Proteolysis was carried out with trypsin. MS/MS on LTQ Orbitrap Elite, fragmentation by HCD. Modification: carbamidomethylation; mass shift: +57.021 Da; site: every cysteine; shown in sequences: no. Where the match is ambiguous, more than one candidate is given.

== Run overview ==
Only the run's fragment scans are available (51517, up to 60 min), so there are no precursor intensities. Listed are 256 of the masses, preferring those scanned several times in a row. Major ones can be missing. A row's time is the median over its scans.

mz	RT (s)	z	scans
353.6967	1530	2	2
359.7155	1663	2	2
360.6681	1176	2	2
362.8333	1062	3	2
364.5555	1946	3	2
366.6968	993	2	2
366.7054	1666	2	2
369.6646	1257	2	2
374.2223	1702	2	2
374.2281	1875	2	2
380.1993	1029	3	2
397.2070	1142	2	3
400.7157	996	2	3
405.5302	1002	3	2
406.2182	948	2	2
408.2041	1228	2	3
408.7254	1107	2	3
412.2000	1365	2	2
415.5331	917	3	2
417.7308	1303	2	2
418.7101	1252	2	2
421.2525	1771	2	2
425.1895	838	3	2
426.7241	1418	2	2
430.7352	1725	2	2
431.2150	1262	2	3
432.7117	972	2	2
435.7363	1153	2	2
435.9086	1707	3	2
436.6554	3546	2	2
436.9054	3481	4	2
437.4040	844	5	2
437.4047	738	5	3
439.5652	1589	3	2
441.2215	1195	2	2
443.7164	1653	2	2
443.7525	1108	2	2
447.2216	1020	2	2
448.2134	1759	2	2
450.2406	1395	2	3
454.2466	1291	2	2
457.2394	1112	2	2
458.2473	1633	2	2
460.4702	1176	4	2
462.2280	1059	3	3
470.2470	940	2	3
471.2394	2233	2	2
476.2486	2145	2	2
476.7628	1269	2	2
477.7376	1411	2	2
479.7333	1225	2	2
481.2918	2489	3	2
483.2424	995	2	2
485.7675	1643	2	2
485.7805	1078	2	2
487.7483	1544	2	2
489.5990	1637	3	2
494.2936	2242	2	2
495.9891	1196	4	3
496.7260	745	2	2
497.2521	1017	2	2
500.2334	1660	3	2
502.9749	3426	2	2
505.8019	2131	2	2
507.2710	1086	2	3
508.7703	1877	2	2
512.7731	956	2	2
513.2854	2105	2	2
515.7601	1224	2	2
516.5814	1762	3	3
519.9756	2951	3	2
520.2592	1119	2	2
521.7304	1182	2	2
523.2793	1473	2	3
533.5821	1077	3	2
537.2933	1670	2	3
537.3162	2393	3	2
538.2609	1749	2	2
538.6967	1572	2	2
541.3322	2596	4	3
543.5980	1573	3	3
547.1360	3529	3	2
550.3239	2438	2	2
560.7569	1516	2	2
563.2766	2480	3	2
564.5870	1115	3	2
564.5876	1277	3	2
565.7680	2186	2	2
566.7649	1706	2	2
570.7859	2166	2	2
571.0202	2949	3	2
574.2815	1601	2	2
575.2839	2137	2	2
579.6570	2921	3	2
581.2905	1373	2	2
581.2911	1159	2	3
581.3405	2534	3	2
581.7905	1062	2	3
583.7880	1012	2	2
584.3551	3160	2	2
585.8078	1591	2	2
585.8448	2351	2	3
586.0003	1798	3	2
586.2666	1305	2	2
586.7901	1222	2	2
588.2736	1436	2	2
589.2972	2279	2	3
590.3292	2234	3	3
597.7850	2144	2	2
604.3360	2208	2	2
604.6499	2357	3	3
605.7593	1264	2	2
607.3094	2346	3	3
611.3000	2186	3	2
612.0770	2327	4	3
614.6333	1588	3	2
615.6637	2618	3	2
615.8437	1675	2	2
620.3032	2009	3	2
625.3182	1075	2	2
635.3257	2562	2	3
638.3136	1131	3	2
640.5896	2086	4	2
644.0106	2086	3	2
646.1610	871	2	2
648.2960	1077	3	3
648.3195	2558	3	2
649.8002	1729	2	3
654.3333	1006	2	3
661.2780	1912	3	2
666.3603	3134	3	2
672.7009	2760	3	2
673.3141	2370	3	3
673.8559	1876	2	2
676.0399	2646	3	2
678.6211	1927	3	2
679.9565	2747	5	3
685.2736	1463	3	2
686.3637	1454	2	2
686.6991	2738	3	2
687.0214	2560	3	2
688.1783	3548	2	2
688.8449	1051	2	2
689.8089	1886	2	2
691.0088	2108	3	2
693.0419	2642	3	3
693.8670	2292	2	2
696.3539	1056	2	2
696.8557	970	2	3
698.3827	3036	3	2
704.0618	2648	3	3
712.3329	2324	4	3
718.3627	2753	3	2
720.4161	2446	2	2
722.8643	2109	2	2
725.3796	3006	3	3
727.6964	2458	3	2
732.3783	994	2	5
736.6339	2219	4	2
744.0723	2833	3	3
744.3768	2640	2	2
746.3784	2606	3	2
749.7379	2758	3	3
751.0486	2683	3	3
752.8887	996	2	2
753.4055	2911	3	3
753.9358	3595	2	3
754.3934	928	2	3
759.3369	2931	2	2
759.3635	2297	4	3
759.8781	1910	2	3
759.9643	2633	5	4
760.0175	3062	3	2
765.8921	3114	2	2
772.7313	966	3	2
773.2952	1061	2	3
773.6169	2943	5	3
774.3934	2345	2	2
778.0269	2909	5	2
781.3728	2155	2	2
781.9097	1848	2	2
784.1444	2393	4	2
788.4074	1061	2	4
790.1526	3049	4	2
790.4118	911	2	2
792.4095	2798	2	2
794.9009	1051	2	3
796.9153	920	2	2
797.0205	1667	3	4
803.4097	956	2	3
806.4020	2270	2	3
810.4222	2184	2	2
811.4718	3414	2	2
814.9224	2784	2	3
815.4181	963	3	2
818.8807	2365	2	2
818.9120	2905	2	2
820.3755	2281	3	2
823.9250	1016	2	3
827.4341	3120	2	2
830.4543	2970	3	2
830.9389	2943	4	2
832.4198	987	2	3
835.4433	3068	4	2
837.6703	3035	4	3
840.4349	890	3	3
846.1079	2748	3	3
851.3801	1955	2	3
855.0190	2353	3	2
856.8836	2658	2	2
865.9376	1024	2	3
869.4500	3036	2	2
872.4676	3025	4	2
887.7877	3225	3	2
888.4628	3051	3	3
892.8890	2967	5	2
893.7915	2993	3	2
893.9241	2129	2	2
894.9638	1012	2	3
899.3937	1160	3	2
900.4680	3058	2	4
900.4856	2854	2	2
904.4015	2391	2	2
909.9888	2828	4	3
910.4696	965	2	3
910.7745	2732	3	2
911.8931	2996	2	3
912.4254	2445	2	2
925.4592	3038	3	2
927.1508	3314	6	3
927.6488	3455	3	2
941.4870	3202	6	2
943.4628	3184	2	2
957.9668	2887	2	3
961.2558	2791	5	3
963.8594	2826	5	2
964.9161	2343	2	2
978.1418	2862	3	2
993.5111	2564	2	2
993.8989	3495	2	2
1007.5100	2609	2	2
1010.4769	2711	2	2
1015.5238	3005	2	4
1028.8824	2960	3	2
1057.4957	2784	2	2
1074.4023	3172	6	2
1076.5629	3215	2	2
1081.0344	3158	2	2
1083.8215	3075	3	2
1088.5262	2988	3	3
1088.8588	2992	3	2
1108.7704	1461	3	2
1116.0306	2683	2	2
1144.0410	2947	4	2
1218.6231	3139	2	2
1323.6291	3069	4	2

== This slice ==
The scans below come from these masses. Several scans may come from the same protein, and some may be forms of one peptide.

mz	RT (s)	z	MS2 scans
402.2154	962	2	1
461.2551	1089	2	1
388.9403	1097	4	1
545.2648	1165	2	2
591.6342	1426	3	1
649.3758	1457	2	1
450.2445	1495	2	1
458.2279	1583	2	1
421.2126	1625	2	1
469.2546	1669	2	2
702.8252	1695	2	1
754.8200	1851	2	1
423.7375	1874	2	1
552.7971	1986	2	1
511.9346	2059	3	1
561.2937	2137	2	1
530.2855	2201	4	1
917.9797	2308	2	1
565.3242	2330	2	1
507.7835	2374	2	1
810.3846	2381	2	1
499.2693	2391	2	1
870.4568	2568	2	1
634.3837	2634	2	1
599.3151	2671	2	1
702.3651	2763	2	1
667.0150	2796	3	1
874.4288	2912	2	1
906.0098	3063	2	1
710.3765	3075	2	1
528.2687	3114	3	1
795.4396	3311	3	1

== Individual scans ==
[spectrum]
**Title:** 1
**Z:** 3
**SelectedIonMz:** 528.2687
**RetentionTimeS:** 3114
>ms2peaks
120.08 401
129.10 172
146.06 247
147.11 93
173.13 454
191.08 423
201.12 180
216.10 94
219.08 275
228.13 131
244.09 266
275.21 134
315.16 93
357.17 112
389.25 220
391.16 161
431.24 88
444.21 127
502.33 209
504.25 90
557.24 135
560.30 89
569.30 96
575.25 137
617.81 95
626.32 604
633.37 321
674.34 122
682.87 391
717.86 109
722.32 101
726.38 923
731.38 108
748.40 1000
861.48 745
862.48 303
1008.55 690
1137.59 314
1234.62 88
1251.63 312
Peaks accounted for: y6 = 748.40, y12++ = 726.38, y7 = 861.48, y8 = 1008.55, y10++ = 626.32, int(SL-CO) = 173.13, a2 = 191.08, imm F = 120.08, y11++ = 682.87, y5 = 633.37, y9 = 1137.59, y10 = 1251.63, b2 = 219.08, int(NE) = 244.09, y3 = 389.25, y4 = 502.33, int(SL) = 201.12, y1-H2O = 129.10, int(NEF) = 391.16, b5 = 575.25, b5-H2O = 557.24, y2 = 275.21, int(LN) = 228.13, int(SLNE) = 444.21, y11-NH3++ = 674.34, int(LNE) = 357.17, y12-NH3++ = 717.86, y6-NH3 = 731.38, b6 = 722.32, y9++ = 569.30, y10-NH3++ = 617.81, int(NE-CO) = 216.10, y1 = 147.11, int(SLN) = 315.16, y9-H2O++ = 560.30, y7++ = 431.24, y10-NH3 = 1234.62
Candidate peptides:
  MSLNEFIDMLNKK, secure, 99%

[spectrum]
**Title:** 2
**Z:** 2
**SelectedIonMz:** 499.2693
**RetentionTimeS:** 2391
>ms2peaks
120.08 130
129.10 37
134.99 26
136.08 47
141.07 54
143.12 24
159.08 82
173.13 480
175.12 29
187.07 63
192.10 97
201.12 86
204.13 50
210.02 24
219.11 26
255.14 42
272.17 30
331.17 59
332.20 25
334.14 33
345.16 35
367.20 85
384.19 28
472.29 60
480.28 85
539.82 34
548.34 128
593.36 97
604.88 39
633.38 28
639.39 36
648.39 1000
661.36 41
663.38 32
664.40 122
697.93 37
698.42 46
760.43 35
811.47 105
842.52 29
Peaks accounted for: imm F = 120.08, y6 = 664.40, y7 = 811.47, y5 = 593.36, y4 = 480.28, y3 = 367.20, a2 = 159.08, b2 = 187.07, y2 = 204.13, imm Y = 136.08, y1-H2O = 129.10, b3 = 334.14, int(FAI) = 332.20
Candidate peptides:
  GEFAILYGK, secure, 99%

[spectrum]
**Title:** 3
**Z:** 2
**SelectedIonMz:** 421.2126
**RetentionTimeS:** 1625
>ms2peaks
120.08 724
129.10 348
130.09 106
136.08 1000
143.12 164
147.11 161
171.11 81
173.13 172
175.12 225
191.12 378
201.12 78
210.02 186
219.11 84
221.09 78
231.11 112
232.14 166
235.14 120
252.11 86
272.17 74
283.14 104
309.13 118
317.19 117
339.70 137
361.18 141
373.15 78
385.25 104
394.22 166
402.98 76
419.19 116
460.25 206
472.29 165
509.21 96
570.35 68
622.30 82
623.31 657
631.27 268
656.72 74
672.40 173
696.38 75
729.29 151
Peaks accounted for: imm Y = 136.08, imm F = 120.08, y5 = 623.31, a2 = 191.12, y1 = 175.12, y4 = 460.25, y2 = 232.14, y3 = 361.18, b2 = 219.11
Candidate peptides:
  AFYVEGR, probable, 95%

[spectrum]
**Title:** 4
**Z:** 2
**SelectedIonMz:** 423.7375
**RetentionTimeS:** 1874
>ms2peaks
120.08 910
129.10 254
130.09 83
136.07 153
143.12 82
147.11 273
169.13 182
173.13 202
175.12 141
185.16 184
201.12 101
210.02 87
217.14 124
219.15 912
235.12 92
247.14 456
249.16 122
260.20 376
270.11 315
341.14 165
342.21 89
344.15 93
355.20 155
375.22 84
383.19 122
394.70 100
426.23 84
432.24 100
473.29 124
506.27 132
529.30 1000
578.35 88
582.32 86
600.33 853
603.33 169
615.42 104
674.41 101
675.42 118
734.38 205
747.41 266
Peaks accounted for: y5 = 529.30, a2 = 219.15, imm F = 120.08, y6 = 600.33, b2 = 247.14, y2 = 260.20, int(PGD) = 270.11, y1 = 147.11, y7 = 747.41, y1-H2O = 129.10, int(APGD) = 341.14, int(PGDL) = 383.19, y4 = 432.24, y6-H2O = 582.32, y3 = 375.22, y1-NH3 = 130.09
Candidate peptides:
  VFAPGDLK, secure, 99%

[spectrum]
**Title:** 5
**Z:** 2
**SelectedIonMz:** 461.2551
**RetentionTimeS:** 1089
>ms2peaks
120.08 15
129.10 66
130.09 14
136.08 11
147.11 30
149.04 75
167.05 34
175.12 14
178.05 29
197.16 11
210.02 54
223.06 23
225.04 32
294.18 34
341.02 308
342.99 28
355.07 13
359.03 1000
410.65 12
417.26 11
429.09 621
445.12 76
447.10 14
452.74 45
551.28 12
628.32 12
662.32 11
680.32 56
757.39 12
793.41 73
Peaks accounted for: y6 = 793.41, y1-H2O = 129.10, y5 = 680.32, precursor-NH3++ = 452.74, y2 = 294.18, y1 = 147.11, imm F = 120.08, y1-NH3 = 130.09, y4 = 551.28, b5 = 628.32, b6-H2O = 757.39, y5-H2O = 662.32
Candidate peptides:
  KLEQEFK, probable, 90%

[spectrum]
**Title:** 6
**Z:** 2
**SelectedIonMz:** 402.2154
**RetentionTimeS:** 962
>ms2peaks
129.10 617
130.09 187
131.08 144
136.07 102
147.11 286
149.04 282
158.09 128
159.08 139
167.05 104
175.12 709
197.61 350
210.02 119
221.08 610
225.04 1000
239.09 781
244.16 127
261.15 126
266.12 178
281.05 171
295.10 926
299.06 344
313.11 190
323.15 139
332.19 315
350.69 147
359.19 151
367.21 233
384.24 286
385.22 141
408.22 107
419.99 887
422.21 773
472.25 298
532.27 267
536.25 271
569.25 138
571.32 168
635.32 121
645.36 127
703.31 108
Peaks accounted for: y1-H2O = 129.10, y4 = 332.19, y1 = 147.11, y6 = 532.27, y1-NH3 = 130.09, a2 = 131.08, b2 = 159.08, a3 = 244.16, y7 = 645.36, y3 = 261.15
Candidate peptides:
  SAIEAAGGK, probable, 90%

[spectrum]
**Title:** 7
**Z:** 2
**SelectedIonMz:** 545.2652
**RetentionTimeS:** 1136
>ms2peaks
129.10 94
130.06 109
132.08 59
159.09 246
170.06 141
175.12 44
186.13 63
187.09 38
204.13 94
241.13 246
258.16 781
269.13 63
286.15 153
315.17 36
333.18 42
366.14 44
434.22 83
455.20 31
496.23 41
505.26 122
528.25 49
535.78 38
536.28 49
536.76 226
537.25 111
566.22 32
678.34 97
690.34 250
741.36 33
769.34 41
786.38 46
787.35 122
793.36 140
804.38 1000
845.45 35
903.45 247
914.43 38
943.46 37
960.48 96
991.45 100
Peaks accounted for: y8 = 804.38, a2 = 258.16, y7 = 690.34, y9 = 903.45, imm W = 159.09, precursor-NH3++ = 536.76, b2 = 286.15, y5 = 505.26, y8-NH3 = 787.35, y2 = 204.13, y1-H2O = 129.10, y4 = 434.22, y8-H2O = 786.38, y3 = 333.18, y3-H2O = 315.17
Candidate peptides:
  WVNGQATEGK, probable, 90%

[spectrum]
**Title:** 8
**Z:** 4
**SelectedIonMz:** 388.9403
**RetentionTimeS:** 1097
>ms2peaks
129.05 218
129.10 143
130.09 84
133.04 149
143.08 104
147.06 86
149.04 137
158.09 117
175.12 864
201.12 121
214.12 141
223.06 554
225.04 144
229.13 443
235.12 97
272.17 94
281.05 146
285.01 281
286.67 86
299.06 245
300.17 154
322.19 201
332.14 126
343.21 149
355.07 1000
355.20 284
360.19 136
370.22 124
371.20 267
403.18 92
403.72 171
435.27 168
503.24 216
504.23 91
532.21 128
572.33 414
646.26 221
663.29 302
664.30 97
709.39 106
Peaks accounted for: y1 = 175.12, y4 = 572.33, y5++ = 355.20, b5 = 646.26, y2 = 322.19, y6++ = 403.72, y3 = 435.27, b4 = 532.21, y1-NH3 = 158.09, y5 = 709.39, b3 = 403.18, y4++ = 286.67
Candidate peptides:
  MRDENTPHHIFR, secure, 99%

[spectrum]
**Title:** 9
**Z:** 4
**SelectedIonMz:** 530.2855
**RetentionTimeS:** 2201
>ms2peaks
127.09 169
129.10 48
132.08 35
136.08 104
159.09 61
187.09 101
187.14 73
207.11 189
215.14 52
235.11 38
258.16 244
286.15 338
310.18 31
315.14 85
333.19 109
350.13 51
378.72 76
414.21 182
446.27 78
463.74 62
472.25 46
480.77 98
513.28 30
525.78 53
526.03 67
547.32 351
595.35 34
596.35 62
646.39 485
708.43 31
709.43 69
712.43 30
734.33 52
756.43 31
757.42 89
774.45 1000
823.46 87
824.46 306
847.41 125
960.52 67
Peaks accounted for: imm Y = 136.08, precursor-NH3++++ = 526.03, imm W = 159.09, precursor-H2O++++ = 525.78, y1-H2O = 129.10, y2 = 310.18
Candidate peptides:
  QGLTKPVSWQDLTKPEYK, uncertain, 60%

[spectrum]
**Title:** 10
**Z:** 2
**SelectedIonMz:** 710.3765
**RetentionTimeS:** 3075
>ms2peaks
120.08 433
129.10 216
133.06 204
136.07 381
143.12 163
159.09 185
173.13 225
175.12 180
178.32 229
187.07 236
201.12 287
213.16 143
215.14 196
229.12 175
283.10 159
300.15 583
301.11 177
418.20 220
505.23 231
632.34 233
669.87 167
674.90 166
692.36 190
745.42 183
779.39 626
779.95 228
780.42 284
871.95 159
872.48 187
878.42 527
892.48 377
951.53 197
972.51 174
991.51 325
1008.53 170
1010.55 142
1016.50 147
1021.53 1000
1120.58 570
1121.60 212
Peaks accounted for: y9 = 1021.53, y7 = 779.39, b3 = 300.15, y10 = 1120.58, imm F = 120.08, y8 = 892.48, b2 = 187.07, y6 = 692.36, y1 = 175.12
Candidate peptides:
  DALVELSEFAVAR, secure, 99%

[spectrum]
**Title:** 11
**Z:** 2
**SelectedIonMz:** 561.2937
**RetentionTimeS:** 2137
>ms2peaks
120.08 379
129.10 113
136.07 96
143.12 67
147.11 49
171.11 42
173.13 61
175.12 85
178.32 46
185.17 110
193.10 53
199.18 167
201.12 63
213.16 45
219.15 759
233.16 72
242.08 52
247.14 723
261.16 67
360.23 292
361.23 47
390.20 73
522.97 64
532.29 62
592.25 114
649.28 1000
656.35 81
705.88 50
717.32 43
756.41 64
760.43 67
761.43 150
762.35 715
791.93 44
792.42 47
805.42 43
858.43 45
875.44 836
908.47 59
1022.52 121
Peaks accounted for: y6 = 649.28, y8 = 875.44, a2 = 219.15, b2 = 247.14, imm F = 120.08, b3 = 360.23, y9 = 1022.52, y5 = 592.25, y1-H2O = 129.10, y3 = 390.20, int(FL-CO) = 233.16, int(IG-CO) = 143.12, int(FL) = 261.16, y1 = 147.11, int(IG) = 171.11
Candidate peptides:
  VFLIGSDNEK, secure, 99%

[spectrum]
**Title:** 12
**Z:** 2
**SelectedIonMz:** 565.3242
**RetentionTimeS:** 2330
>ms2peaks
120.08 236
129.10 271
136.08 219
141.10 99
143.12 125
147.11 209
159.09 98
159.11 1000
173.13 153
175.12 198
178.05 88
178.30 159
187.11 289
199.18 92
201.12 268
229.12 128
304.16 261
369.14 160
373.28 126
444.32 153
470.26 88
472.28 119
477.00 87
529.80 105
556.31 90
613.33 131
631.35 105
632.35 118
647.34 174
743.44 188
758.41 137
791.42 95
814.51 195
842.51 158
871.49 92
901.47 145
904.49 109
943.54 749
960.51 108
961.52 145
Peaks accounted for: a2 = 159.11, y8 = 943.54, b2 = 187.11, y1-H2O = 129.10, y1 = 147.11, y7 = 814.51, y4 = 444.32, y3 = 373.28
Candidate peptides:
  SVEEQLALIK, secure, 99%

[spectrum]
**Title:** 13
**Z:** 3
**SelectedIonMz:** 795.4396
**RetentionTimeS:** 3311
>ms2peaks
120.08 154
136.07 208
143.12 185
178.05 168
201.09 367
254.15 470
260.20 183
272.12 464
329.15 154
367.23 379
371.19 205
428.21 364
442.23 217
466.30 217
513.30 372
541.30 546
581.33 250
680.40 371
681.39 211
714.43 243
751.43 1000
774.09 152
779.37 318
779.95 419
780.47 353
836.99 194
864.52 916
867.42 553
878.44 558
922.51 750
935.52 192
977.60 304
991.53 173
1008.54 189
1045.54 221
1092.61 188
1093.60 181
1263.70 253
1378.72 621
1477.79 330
Peaks accounted for: y7 = 751.43, y8 = 864.52, y18++ = 922.51, y13 = 1378.72, b6 = 541.30, int(PGV) = 254.15, b3 = 272.12, int(VGIP) = 367.23, a6 = 513.30, y6 = 680.40, b2 = 201.09, b5 = 428.21, y14 = 1477.79, y9 = 977.60, y12 = 1263.70, int(PGVIVD) = 581.33, int(PGVIV) = 466.30, imm Y = 136.07, b4 = 371.19, y10 = 1092.61, y2 = 260.20
Candidate peptides:
  AEAVGIPGVIVDGNDLLASYAVIK, secure, 99%

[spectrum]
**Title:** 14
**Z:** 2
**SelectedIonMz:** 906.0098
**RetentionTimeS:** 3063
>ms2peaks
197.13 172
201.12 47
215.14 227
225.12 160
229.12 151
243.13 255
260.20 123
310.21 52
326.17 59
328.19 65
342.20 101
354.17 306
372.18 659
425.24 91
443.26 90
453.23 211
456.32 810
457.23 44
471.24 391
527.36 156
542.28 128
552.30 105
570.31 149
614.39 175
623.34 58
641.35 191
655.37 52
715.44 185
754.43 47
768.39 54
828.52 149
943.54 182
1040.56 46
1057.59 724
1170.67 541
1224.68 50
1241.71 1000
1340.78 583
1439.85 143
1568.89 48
Peaks accounted for: y12 = 1241.71, y4 = 456.32, y10 = 1057.59, b3 = 372.18, y13 = 1340.78, y11 = 1170.67, b4 = 471.24, b3-H2O = 354.17, b2 = 243.13, a2 = 215.14, b4-H2O = 453.23, b6 = 641.35, y7 = 715.44, y9 = 943.54, y6 = 614.39, int(PV) = 197.13, b2-H2O = 225.12, y5 = 527.36, int(EV) = 229.12, y8 = 828.52, b5 = 570.31, y14 = 1439.85, y2 = 260.20, b5-H2O = 552.30, int(LEV) = 342.20, int(EVV) = 328.19, b6-H2O = 623.34, int(PVL) = 310.21, y12-NH3 = 1224.68, y15 = 1568.89, b7 = 754.43, int(EV-CO) = 201.12, y10-NH3 = 1040.56
Candidate peptides:
  ELEVVAINDLTSAPVLK, secure, 99%

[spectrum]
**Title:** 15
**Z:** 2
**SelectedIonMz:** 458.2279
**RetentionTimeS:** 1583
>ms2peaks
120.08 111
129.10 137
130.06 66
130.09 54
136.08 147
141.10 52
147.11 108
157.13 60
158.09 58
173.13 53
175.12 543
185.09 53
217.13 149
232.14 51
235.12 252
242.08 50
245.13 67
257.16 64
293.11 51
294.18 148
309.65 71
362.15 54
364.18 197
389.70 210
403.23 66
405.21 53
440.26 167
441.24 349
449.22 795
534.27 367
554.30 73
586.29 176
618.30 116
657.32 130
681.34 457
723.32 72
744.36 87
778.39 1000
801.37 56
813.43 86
Peaks accounted for: y6 = 778.39, precursor-H2O++ = 449.22, y1 = 175.12, y5 = 681.34, y4 = 534.27, b2 = 235.12, y6++ = 389.70, b3-H2O = 364.18, int(PF-CO) = 217.13, imm F = 120.08, b6-H2O = 723.32, int(PF) = 245.13, y3 = 403.23, y1-NH3 = 158.09
Candidate peptides:
  HPFMIDR, secure, 99%

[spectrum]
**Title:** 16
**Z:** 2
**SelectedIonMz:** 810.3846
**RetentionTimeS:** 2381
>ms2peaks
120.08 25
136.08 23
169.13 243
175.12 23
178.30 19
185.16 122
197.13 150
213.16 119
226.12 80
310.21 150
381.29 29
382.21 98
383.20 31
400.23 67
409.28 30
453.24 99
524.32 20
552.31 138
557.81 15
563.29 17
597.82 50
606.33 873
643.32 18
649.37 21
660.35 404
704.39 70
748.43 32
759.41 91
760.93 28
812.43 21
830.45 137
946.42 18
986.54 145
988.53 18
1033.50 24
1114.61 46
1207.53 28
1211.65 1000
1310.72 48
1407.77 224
Peaks accounted for: y11 = 1207.53, imm F = 120.08, y1 = 175.12, y9 = 946.42
Candidate peptides:
  IEAVNFALDNDDGAR, uncertain, 60%

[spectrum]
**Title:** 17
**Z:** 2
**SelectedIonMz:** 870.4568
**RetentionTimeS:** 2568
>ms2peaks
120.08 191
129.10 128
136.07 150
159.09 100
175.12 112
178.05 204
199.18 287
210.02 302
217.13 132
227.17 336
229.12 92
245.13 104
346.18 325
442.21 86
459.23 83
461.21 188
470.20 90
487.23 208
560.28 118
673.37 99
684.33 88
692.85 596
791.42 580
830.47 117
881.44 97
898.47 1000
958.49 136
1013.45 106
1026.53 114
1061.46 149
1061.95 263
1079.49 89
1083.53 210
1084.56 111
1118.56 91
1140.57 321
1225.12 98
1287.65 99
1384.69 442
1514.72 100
Peaks accounted for: y8 = 898.47, y13++ = 692.85, y13 = 1384.69, b2 = 227.17, y3 = 346.18, y11 = 1140.57, a2 = 199.18, y10 = 1083.53, int(PFGGQ) = 487.23, imm F = 120.08, y4 = 461.21, int(PF-CO) = 217.13, y5 = 560.28, y9 = 1026.53, y1 = 175.12, int(PF) = 245.13, y12 = 1287.65, y6 = 673.37, y8-NH3 = 881.44, y13-NH3++ = 684.33
Candidate peptides:
  LLEPFGGQPQLVDGNR, secure, 99%

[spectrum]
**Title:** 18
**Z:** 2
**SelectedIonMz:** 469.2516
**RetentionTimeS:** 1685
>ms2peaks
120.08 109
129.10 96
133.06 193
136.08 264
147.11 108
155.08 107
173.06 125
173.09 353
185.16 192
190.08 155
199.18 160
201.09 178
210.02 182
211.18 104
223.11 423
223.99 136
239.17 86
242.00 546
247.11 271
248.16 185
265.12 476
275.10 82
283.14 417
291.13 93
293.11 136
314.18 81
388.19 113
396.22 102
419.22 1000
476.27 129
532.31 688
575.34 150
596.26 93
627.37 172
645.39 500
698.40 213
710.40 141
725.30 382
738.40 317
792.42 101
Peaks accounted for: y4 = 419.22, y5 = 532.31, y6 = 645.39, a2 = 265.12, imm Y = 136.08, y2 = 248.16, b2 = 293.11, b3-H2O = 388.19, y1 = 147.11, y1-H2O = 129.10, b2-H2O = 275.10
Candidate peptides:
  EYLIGNTK, secure, 99%

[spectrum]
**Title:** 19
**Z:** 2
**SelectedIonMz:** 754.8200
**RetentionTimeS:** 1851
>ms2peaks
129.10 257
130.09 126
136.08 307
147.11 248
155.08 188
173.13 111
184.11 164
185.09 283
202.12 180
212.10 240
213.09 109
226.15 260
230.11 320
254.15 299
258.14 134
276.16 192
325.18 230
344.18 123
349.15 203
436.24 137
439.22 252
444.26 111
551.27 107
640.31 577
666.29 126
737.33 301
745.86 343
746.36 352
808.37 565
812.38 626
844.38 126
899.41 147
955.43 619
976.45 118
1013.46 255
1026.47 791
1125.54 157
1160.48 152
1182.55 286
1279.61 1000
Peaks accounted for: y6 = 812.38, imm Y = 136.08, y1-H2O = 129.10, y8 = 1013.46, y3 = 439.22, y1 = 147.11, b3 = 349.15, y2 = 276.16, y9 = 1160.48, y7 = 899.41, y2-H2O = 258.14, y1-NH3 = 130.09
Candidate peptides:
  YGQM(ox)NSPFEYEK, secure, 99%

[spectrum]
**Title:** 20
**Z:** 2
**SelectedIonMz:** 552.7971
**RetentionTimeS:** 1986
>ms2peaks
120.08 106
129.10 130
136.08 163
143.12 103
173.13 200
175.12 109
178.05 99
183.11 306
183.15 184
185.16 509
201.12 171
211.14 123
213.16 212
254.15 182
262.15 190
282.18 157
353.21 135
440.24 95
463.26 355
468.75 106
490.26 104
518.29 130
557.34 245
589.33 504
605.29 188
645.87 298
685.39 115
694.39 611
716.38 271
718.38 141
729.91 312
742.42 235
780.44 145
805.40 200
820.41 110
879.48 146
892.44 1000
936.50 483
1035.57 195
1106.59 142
Peaks accounted for: y8 = 892.44, a2 = 185.16, b2 = 213.16, y7 = 805.40, y2 = 262.15, y5 = 605.29, b3-H2O = 282.18, y6 = 718.38, y1 = 175.12, y4 = 490.26
Candidate peptides:
  VLSSIDIDSR, secure, 99%

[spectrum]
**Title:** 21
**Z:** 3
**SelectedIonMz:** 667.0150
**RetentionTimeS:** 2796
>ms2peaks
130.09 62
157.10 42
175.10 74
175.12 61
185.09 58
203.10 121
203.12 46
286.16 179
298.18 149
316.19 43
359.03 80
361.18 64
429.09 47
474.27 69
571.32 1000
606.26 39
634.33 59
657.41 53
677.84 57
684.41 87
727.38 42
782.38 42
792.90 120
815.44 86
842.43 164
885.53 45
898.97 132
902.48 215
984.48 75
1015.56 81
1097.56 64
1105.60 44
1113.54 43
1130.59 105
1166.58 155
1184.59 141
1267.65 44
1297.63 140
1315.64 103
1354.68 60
Peaks accounted for: y5 = 571.32, y8 = 902.48, y5++ = 286.16, y15++ = 842.43, b11-H2O = 1166.58, b3-H2O = 298.18, b11 = 1184.59, b12-H2O = 1297.63, y16++ = 898.97, b2 = 203.10, y14++ = 792.90, y10 = 1130.59, b12 = 1315.64, y6 = 684.41, y7 = 815.44, y9 = 1015.56, b9 = 984.48, y4 = 474.27, y3 = 361.18, b10 = 1097.56, y1 = 175.12, y12 = 1354.68, y11++ = 634.33, b2-H2O = 185.09, y12++ = 677.84, y11 = 1267.65, b3 = 316.19, y13++ = 727.38
Candidate peptides:
  TTIVMVSHDISMIPLADR, secure, 99%

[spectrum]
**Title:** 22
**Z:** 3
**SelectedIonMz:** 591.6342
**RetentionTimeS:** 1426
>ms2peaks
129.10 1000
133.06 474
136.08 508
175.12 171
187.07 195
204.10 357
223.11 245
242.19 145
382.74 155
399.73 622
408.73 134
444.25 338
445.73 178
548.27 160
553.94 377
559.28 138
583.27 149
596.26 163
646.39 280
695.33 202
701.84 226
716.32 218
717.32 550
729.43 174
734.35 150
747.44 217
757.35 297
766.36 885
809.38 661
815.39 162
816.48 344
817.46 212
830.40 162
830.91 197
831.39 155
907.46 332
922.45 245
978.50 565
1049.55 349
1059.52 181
Peaks accounted for: y12++ = 766.36, y6 = 809.38, imm Y = 136.08, y13+++ = 553.94, y12-H2O++ = 757.35, y7 = 922.45, y11++ = 701.84, y5 = 695.33, y13++ M+1 = 830.91, y8 = 1059.52, y1 = 175.12, y4 = 596.26, y13++ = 830.40, b2 = 242.19
Candidate peptides:
  LKENTQHLNVEYER, secure, 99%

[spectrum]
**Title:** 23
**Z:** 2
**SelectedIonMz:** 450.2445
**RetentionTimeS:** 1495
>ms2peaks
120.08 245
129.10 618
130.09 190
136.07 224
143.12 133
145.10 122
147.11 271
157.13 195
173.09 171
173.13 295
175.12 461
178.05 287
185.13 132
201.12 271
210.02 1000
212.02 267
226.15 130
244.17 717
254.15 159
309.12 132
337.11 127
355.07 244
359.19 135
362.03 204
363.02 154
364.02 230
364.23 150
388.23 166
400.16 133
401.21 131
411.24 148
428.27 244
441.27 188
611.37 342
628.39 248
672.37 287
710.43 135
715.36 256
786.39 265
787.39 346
Peaks accounted for: y2 = 244.17, y1-H2O = 129.10, y1 = 147.11, y7 = 786.39, y6 = 715.36, a2 = 157.13, y1-NH3 = 130.09, y3 = 359.19, b2 = 185.13, y2-H2O = 226.15
Candidate peptides:
  LADQLDPK, secure, 99%

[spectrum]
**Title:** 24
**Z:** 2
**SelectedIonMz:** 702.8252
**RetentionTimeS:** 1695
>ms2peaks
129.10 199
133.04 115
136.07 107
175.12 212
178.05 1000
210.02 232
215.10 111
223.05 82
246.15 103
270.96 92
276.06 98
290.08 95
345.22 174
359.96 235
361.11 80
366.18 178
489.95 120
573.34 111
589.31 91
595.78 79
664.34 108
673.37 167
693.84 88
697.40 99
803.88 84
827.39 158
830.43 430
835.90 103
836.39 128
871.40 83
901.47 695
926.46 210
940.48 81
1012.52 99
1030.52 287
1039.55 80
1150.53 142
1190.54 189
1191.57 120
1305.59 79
Peaks accounted for: y8 = 901.47, y7 = 830.43, y9 = 1030.52, y1 = 175.12, y10 = 1190.54, y3 = 345.22, imm C(cam) = 133.04, b2 = 215.10, y5 = 573.34, y2 = 246.15, y9-H2O = 1012.52, int(CEA) = 361.11, y11 = 1305.59, y10++ = 595.78
Candidate peptides:
  VDCEAEQDIVAR, secure, 99%

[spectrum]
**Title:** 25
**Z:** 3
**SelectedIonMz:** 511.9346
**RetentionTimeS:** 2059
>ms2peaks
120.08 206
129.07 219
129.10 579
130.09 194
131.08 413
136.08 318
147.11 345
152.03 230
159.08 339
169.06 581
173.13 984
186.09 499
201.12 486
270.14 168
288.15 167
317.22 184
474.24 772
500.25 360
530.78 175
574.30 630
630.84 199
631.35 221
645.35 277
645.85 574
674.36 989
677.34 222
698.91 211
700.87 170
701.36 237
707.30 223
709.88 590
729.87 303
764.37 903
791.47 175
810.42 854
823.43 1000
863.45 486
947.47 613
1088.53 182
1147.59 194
Peaks accounted for: y12++ = 674.36, int(SL-CO) = 173.13, y7 = 810.42, y8++ = 474.24, y10++ = 574.30, y8 = 947.47, b2-NH3 = 169.06, y1-H2O = 129.10, b2 = 186.09, int(SL) = 201.12, y1 = 147.11, imm Y = 136.08, y13-NH3++ = 729.87, y11++ = 630.84, y10 = 1147.59, y1-NH3 = 130.09, y3 = 317.22, y9++ = 530.78, int(SLS-H2O) = 270.14, int(SLS) = 288.15
Candidate peptides:
  GQSLSIHGCIYGIK via the M+1 peak, secure, 99%

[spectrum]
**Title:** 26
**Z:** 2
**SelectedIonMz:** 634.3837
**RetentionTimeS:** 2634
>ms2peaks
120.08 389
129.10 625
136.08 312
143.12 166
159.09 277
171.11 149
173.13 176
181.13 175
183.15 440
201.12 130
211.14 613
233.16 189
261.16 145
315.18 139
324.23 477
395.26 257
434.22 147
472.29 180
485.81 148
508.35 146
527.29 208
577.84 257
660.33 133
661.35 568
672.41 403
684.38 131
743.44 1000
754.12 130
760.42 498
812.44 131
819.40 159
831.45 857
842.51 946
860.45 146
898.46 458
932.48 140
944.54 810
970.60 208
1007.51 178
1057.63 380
Peaks accounted for: y9 = 831.45, y10 = 944.54, y1-H2O = 129.10, b2 = 211.14, y7 = 661.35, y8 = 760.42, b3 = 324.23, a2 = 183.15, y11 = 1057.63, int(PIIA) = 395.26, y12++ = 577.84, y4 = 434.22, b5 = 508.35
Candidate peptides:
  LPIIAVGGITEGK, secure, 99%

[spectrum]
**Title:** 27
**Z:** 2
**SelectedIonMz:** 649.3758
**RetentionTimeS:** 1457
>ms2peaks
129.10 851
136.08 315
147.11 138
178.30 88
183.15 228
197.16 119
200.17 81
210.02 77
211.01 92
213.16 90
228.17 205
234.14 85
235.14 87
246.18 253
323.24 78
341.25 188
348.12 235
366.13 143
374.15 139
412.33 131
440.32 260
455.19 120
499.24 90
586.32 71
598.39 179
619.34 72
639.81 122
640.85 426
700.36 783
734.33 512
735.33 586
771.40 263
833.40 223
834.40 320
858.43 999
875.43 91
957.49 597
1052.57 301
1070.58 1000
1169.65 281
Peaks accounted for: y11 = 1070.58, y9 = 858.43, y1-H2O = 129.10, y7 = 700.36, y10 = 957.49, b11 = 1052.57, y12 = 1169.65, y8 = 771.40, b4 = 440.32, y2 = 246.18, b2 = 228.17, b3 = 341.25, b6 = 598.39, y1 = 147.11, a4 = 412.33, int(PAGND) = 455.19, int(VL) = 213.16, a2 = 200.17, b3-H2O = 323.24
Candidate peptides:
  KVLVSAPAGNDVK, secure, 99%

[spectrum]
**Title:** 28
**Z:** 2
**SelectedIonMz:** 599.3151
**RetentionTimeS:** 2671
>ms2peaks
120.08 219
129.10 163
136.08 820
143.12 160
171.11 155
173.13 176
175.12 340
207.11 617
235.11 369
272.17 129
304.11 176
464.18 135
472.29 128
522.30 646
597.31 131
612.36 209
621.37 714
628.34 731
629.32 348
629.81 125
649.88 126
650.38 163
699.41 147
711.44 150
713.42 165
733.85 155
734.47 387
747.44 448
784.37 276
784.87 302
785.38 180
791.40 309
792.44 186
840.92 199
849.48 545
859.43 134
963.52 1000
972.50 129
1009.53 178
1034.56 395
Peaks accounted for: y8 = 963.52, imm Y = 136.08, y5 = 621.37, y4 = 522.30, a2 = 207.11, y7 = 849.48, y9 = 1034.56, b2 = 235.11, y1 = 175.12, imm F = 120.08, b4 = 464.18
Candidate peptides:
  YANDLVSFIR, secure, 99%

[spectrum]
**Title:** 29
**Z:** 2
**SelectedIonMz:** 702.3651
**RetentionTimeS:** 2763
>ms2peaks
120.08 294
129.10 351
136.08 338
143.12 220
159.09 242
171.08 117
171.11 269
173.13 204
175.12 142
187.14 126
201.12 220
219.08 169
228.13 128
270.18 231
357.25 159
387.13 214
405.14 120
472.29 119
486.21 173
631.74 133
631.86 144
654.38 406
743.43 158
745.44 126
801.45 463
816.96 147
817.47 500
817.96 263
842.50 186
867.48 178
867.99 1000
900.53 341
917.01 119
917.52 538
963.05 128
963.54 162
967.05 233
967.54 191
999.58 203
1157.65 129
Peaks accounted for: y7 = 801.45, y6 = 654.38, y1-H2O = 129.10, y8 = 900.53, imm F = 120.08, b4-H2O = 387.13, y9 = 999.58, b5-H2O = 486.21, a2 = 219.08, y3 = 357.25, y11 = 1157.65, b4 = 405.14
Candidate peptides:
  DMGTVVFPEAPLK, secure, 99%

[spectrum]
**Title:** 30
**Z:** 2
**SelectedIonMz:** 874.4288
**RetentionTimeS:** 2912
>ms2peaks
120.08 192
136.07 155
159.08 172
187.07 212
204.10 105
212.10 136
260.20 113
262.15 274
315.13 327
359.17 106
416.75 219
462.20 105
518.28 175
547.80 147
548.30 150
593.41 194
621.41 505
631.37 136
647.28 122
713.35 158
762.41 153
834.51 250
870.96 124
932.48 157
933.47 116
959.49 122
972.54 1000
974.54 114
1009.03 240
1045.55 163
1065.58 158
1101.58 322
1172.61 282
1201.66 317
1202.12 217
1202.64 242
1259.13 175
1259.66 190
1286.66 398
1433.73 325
Peaks accounted for: y8 = 972.54, y11 = 1286.66, b3 = 315.13, y12 = 1433.73, y9 = 1101.58, y10 = 1172.61, b2 = 187.07, imm F = 120.08, y4 = 518.28, a2 = 159.08, int(PIMIEE) = 713.35, y6 = 762.41, y5 = 631.37, b6 = 647.28, y2 = 260.20, b4 = 462.20
Candidate peptides:
  DAQFNAEPIMIEELK, secure, 99%

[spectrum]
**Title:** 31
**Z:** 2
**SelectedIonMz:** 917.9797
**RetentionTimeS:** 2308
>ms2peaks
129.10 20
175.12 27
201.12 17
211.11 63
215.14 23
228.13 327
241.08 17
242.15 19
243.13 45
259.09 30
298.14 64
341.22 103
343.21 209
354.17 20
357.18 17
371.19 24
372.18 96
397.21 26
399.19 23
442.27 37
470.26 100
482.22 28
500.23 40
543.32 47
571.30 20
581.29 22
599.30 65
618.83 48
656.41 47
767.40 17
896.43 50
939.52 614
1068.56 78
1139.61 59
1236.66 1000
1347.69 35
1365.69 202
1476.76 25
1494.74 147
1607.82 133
Peaks accounted for: y12 = 1236.66, y9 = 939.52, b2 = 228.13, y3 = 343.21, y13 = 1365.69, y14 = 1494.74, y15 = 1607.82, b3 = 341.22, b4 = 470.26, int(LEE) = 372.18, y10 = 1068.56, b5 = 599.30, int(EPA) = 298.14, b2-NH3 = 211.11, y11 = 1139.61, b8 = 896.43, y12++ = 618.83, y5 = 543.32, y6 = 656.41, int(LE) = 243.13, int(QLEE) = 500.23, y13-H2O = 1347.69, int(EE) = 259.09, y1 = 175.12, int(PGEI) = 397.21, int(QLE) = 371.19, int(IT) = 215.14, int(LEE-H2O) = 354.17, a5 = 571.30, int(QL) = 242.15, int(EE-H2O) = 241.08, b7 = 767.40
Candidate peptides:
  VQLEEPAEPGEITVPAR, secure, 99%

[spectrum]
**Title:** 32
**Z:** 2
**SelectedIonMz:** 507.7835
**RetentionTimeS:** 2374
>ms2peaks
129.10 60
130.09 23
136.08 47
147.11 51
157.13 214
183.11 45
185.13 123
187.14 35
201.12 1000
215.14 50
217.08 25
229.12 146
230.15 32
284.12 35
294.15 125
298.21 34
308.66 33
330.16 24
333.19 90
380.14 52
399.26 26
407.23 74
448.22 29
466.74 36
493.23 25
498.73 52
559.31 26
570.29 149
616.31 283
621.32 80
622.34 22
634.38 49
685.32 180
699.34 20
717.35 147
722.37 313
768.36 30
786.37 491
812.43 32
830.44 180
Peaks accounted for: y5 = 616.31, a2 = 157.13, y7 = 830.44, y6 = 717.35, b2 = 185.13, y2 = 333.19, y1-H2O = 129.10, y1 = 147.11, int(PAD) = 284.12, b3 = 298.21, y5++ = 308.66, y7-H2O = 812.43, y3 = 448.22, b4 = 399.26, y1-NH3 = 130.09, y6-H2O = 699.34
Candidate peptides:
  ALLTPADWK, secure, 99%

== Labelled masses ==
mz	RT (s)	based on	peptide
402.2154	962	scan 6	SAIEAAGGK
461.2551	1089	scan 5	KLEQEFK
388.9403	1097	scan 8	MRDENTPHHIFR
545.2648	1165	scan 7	WVNGQATEGK
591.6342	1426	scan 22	LKENTQHLNVEYER
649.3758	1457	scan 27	KVLVSAPAGNDVK
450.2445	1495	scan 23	LADQLDPK
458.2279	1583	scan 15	HPFMIDR
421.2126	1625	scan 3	AFYVEGR
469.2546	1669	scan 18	EYLIGNTK
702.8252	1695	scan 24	VDCEAEQDIVAR
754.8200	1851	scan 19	YGQM(ox)NSPFEYEK
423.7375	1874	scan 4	VFAPGDLK
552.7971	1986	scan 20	VLSSIDIDSR
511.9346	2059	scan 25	GQSLSIHGCIYGIK via the M+1 peak
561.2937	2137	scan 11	VFLIGSDNEK
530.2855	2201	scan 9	QGLTKPVSWQDLTKPEYK (uncertain)
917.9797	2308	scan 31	VQLEEPAEPGEITVPAR
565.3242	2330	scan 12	SVEEQLALIK
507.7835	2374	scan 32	ALLTPADWK
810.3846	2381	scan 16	IEAVNFALDNDDGAR (uncertain)
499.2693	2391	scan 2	GEFAILYGK
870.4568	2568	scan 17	LLEPFGGQPQLVDGNR
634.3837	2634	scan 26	LPIIAVGGITEGK
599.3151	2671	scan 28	YANDLVSFIR
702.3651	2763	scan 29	DMGTVVFPEAPLK
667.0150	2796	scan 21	TTIVMVSHDISMIPLADR
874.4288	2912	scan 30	DAQFNAEPIMIEELK
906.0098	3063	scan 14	ELEVVAINDLTSAPVLK
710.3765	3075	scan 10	DALVELSEFAVAR
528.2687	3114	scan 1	MSLNEFIDMLNKK
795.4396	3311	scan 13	AEAVGIPGVIVDGNDLLASYAVIK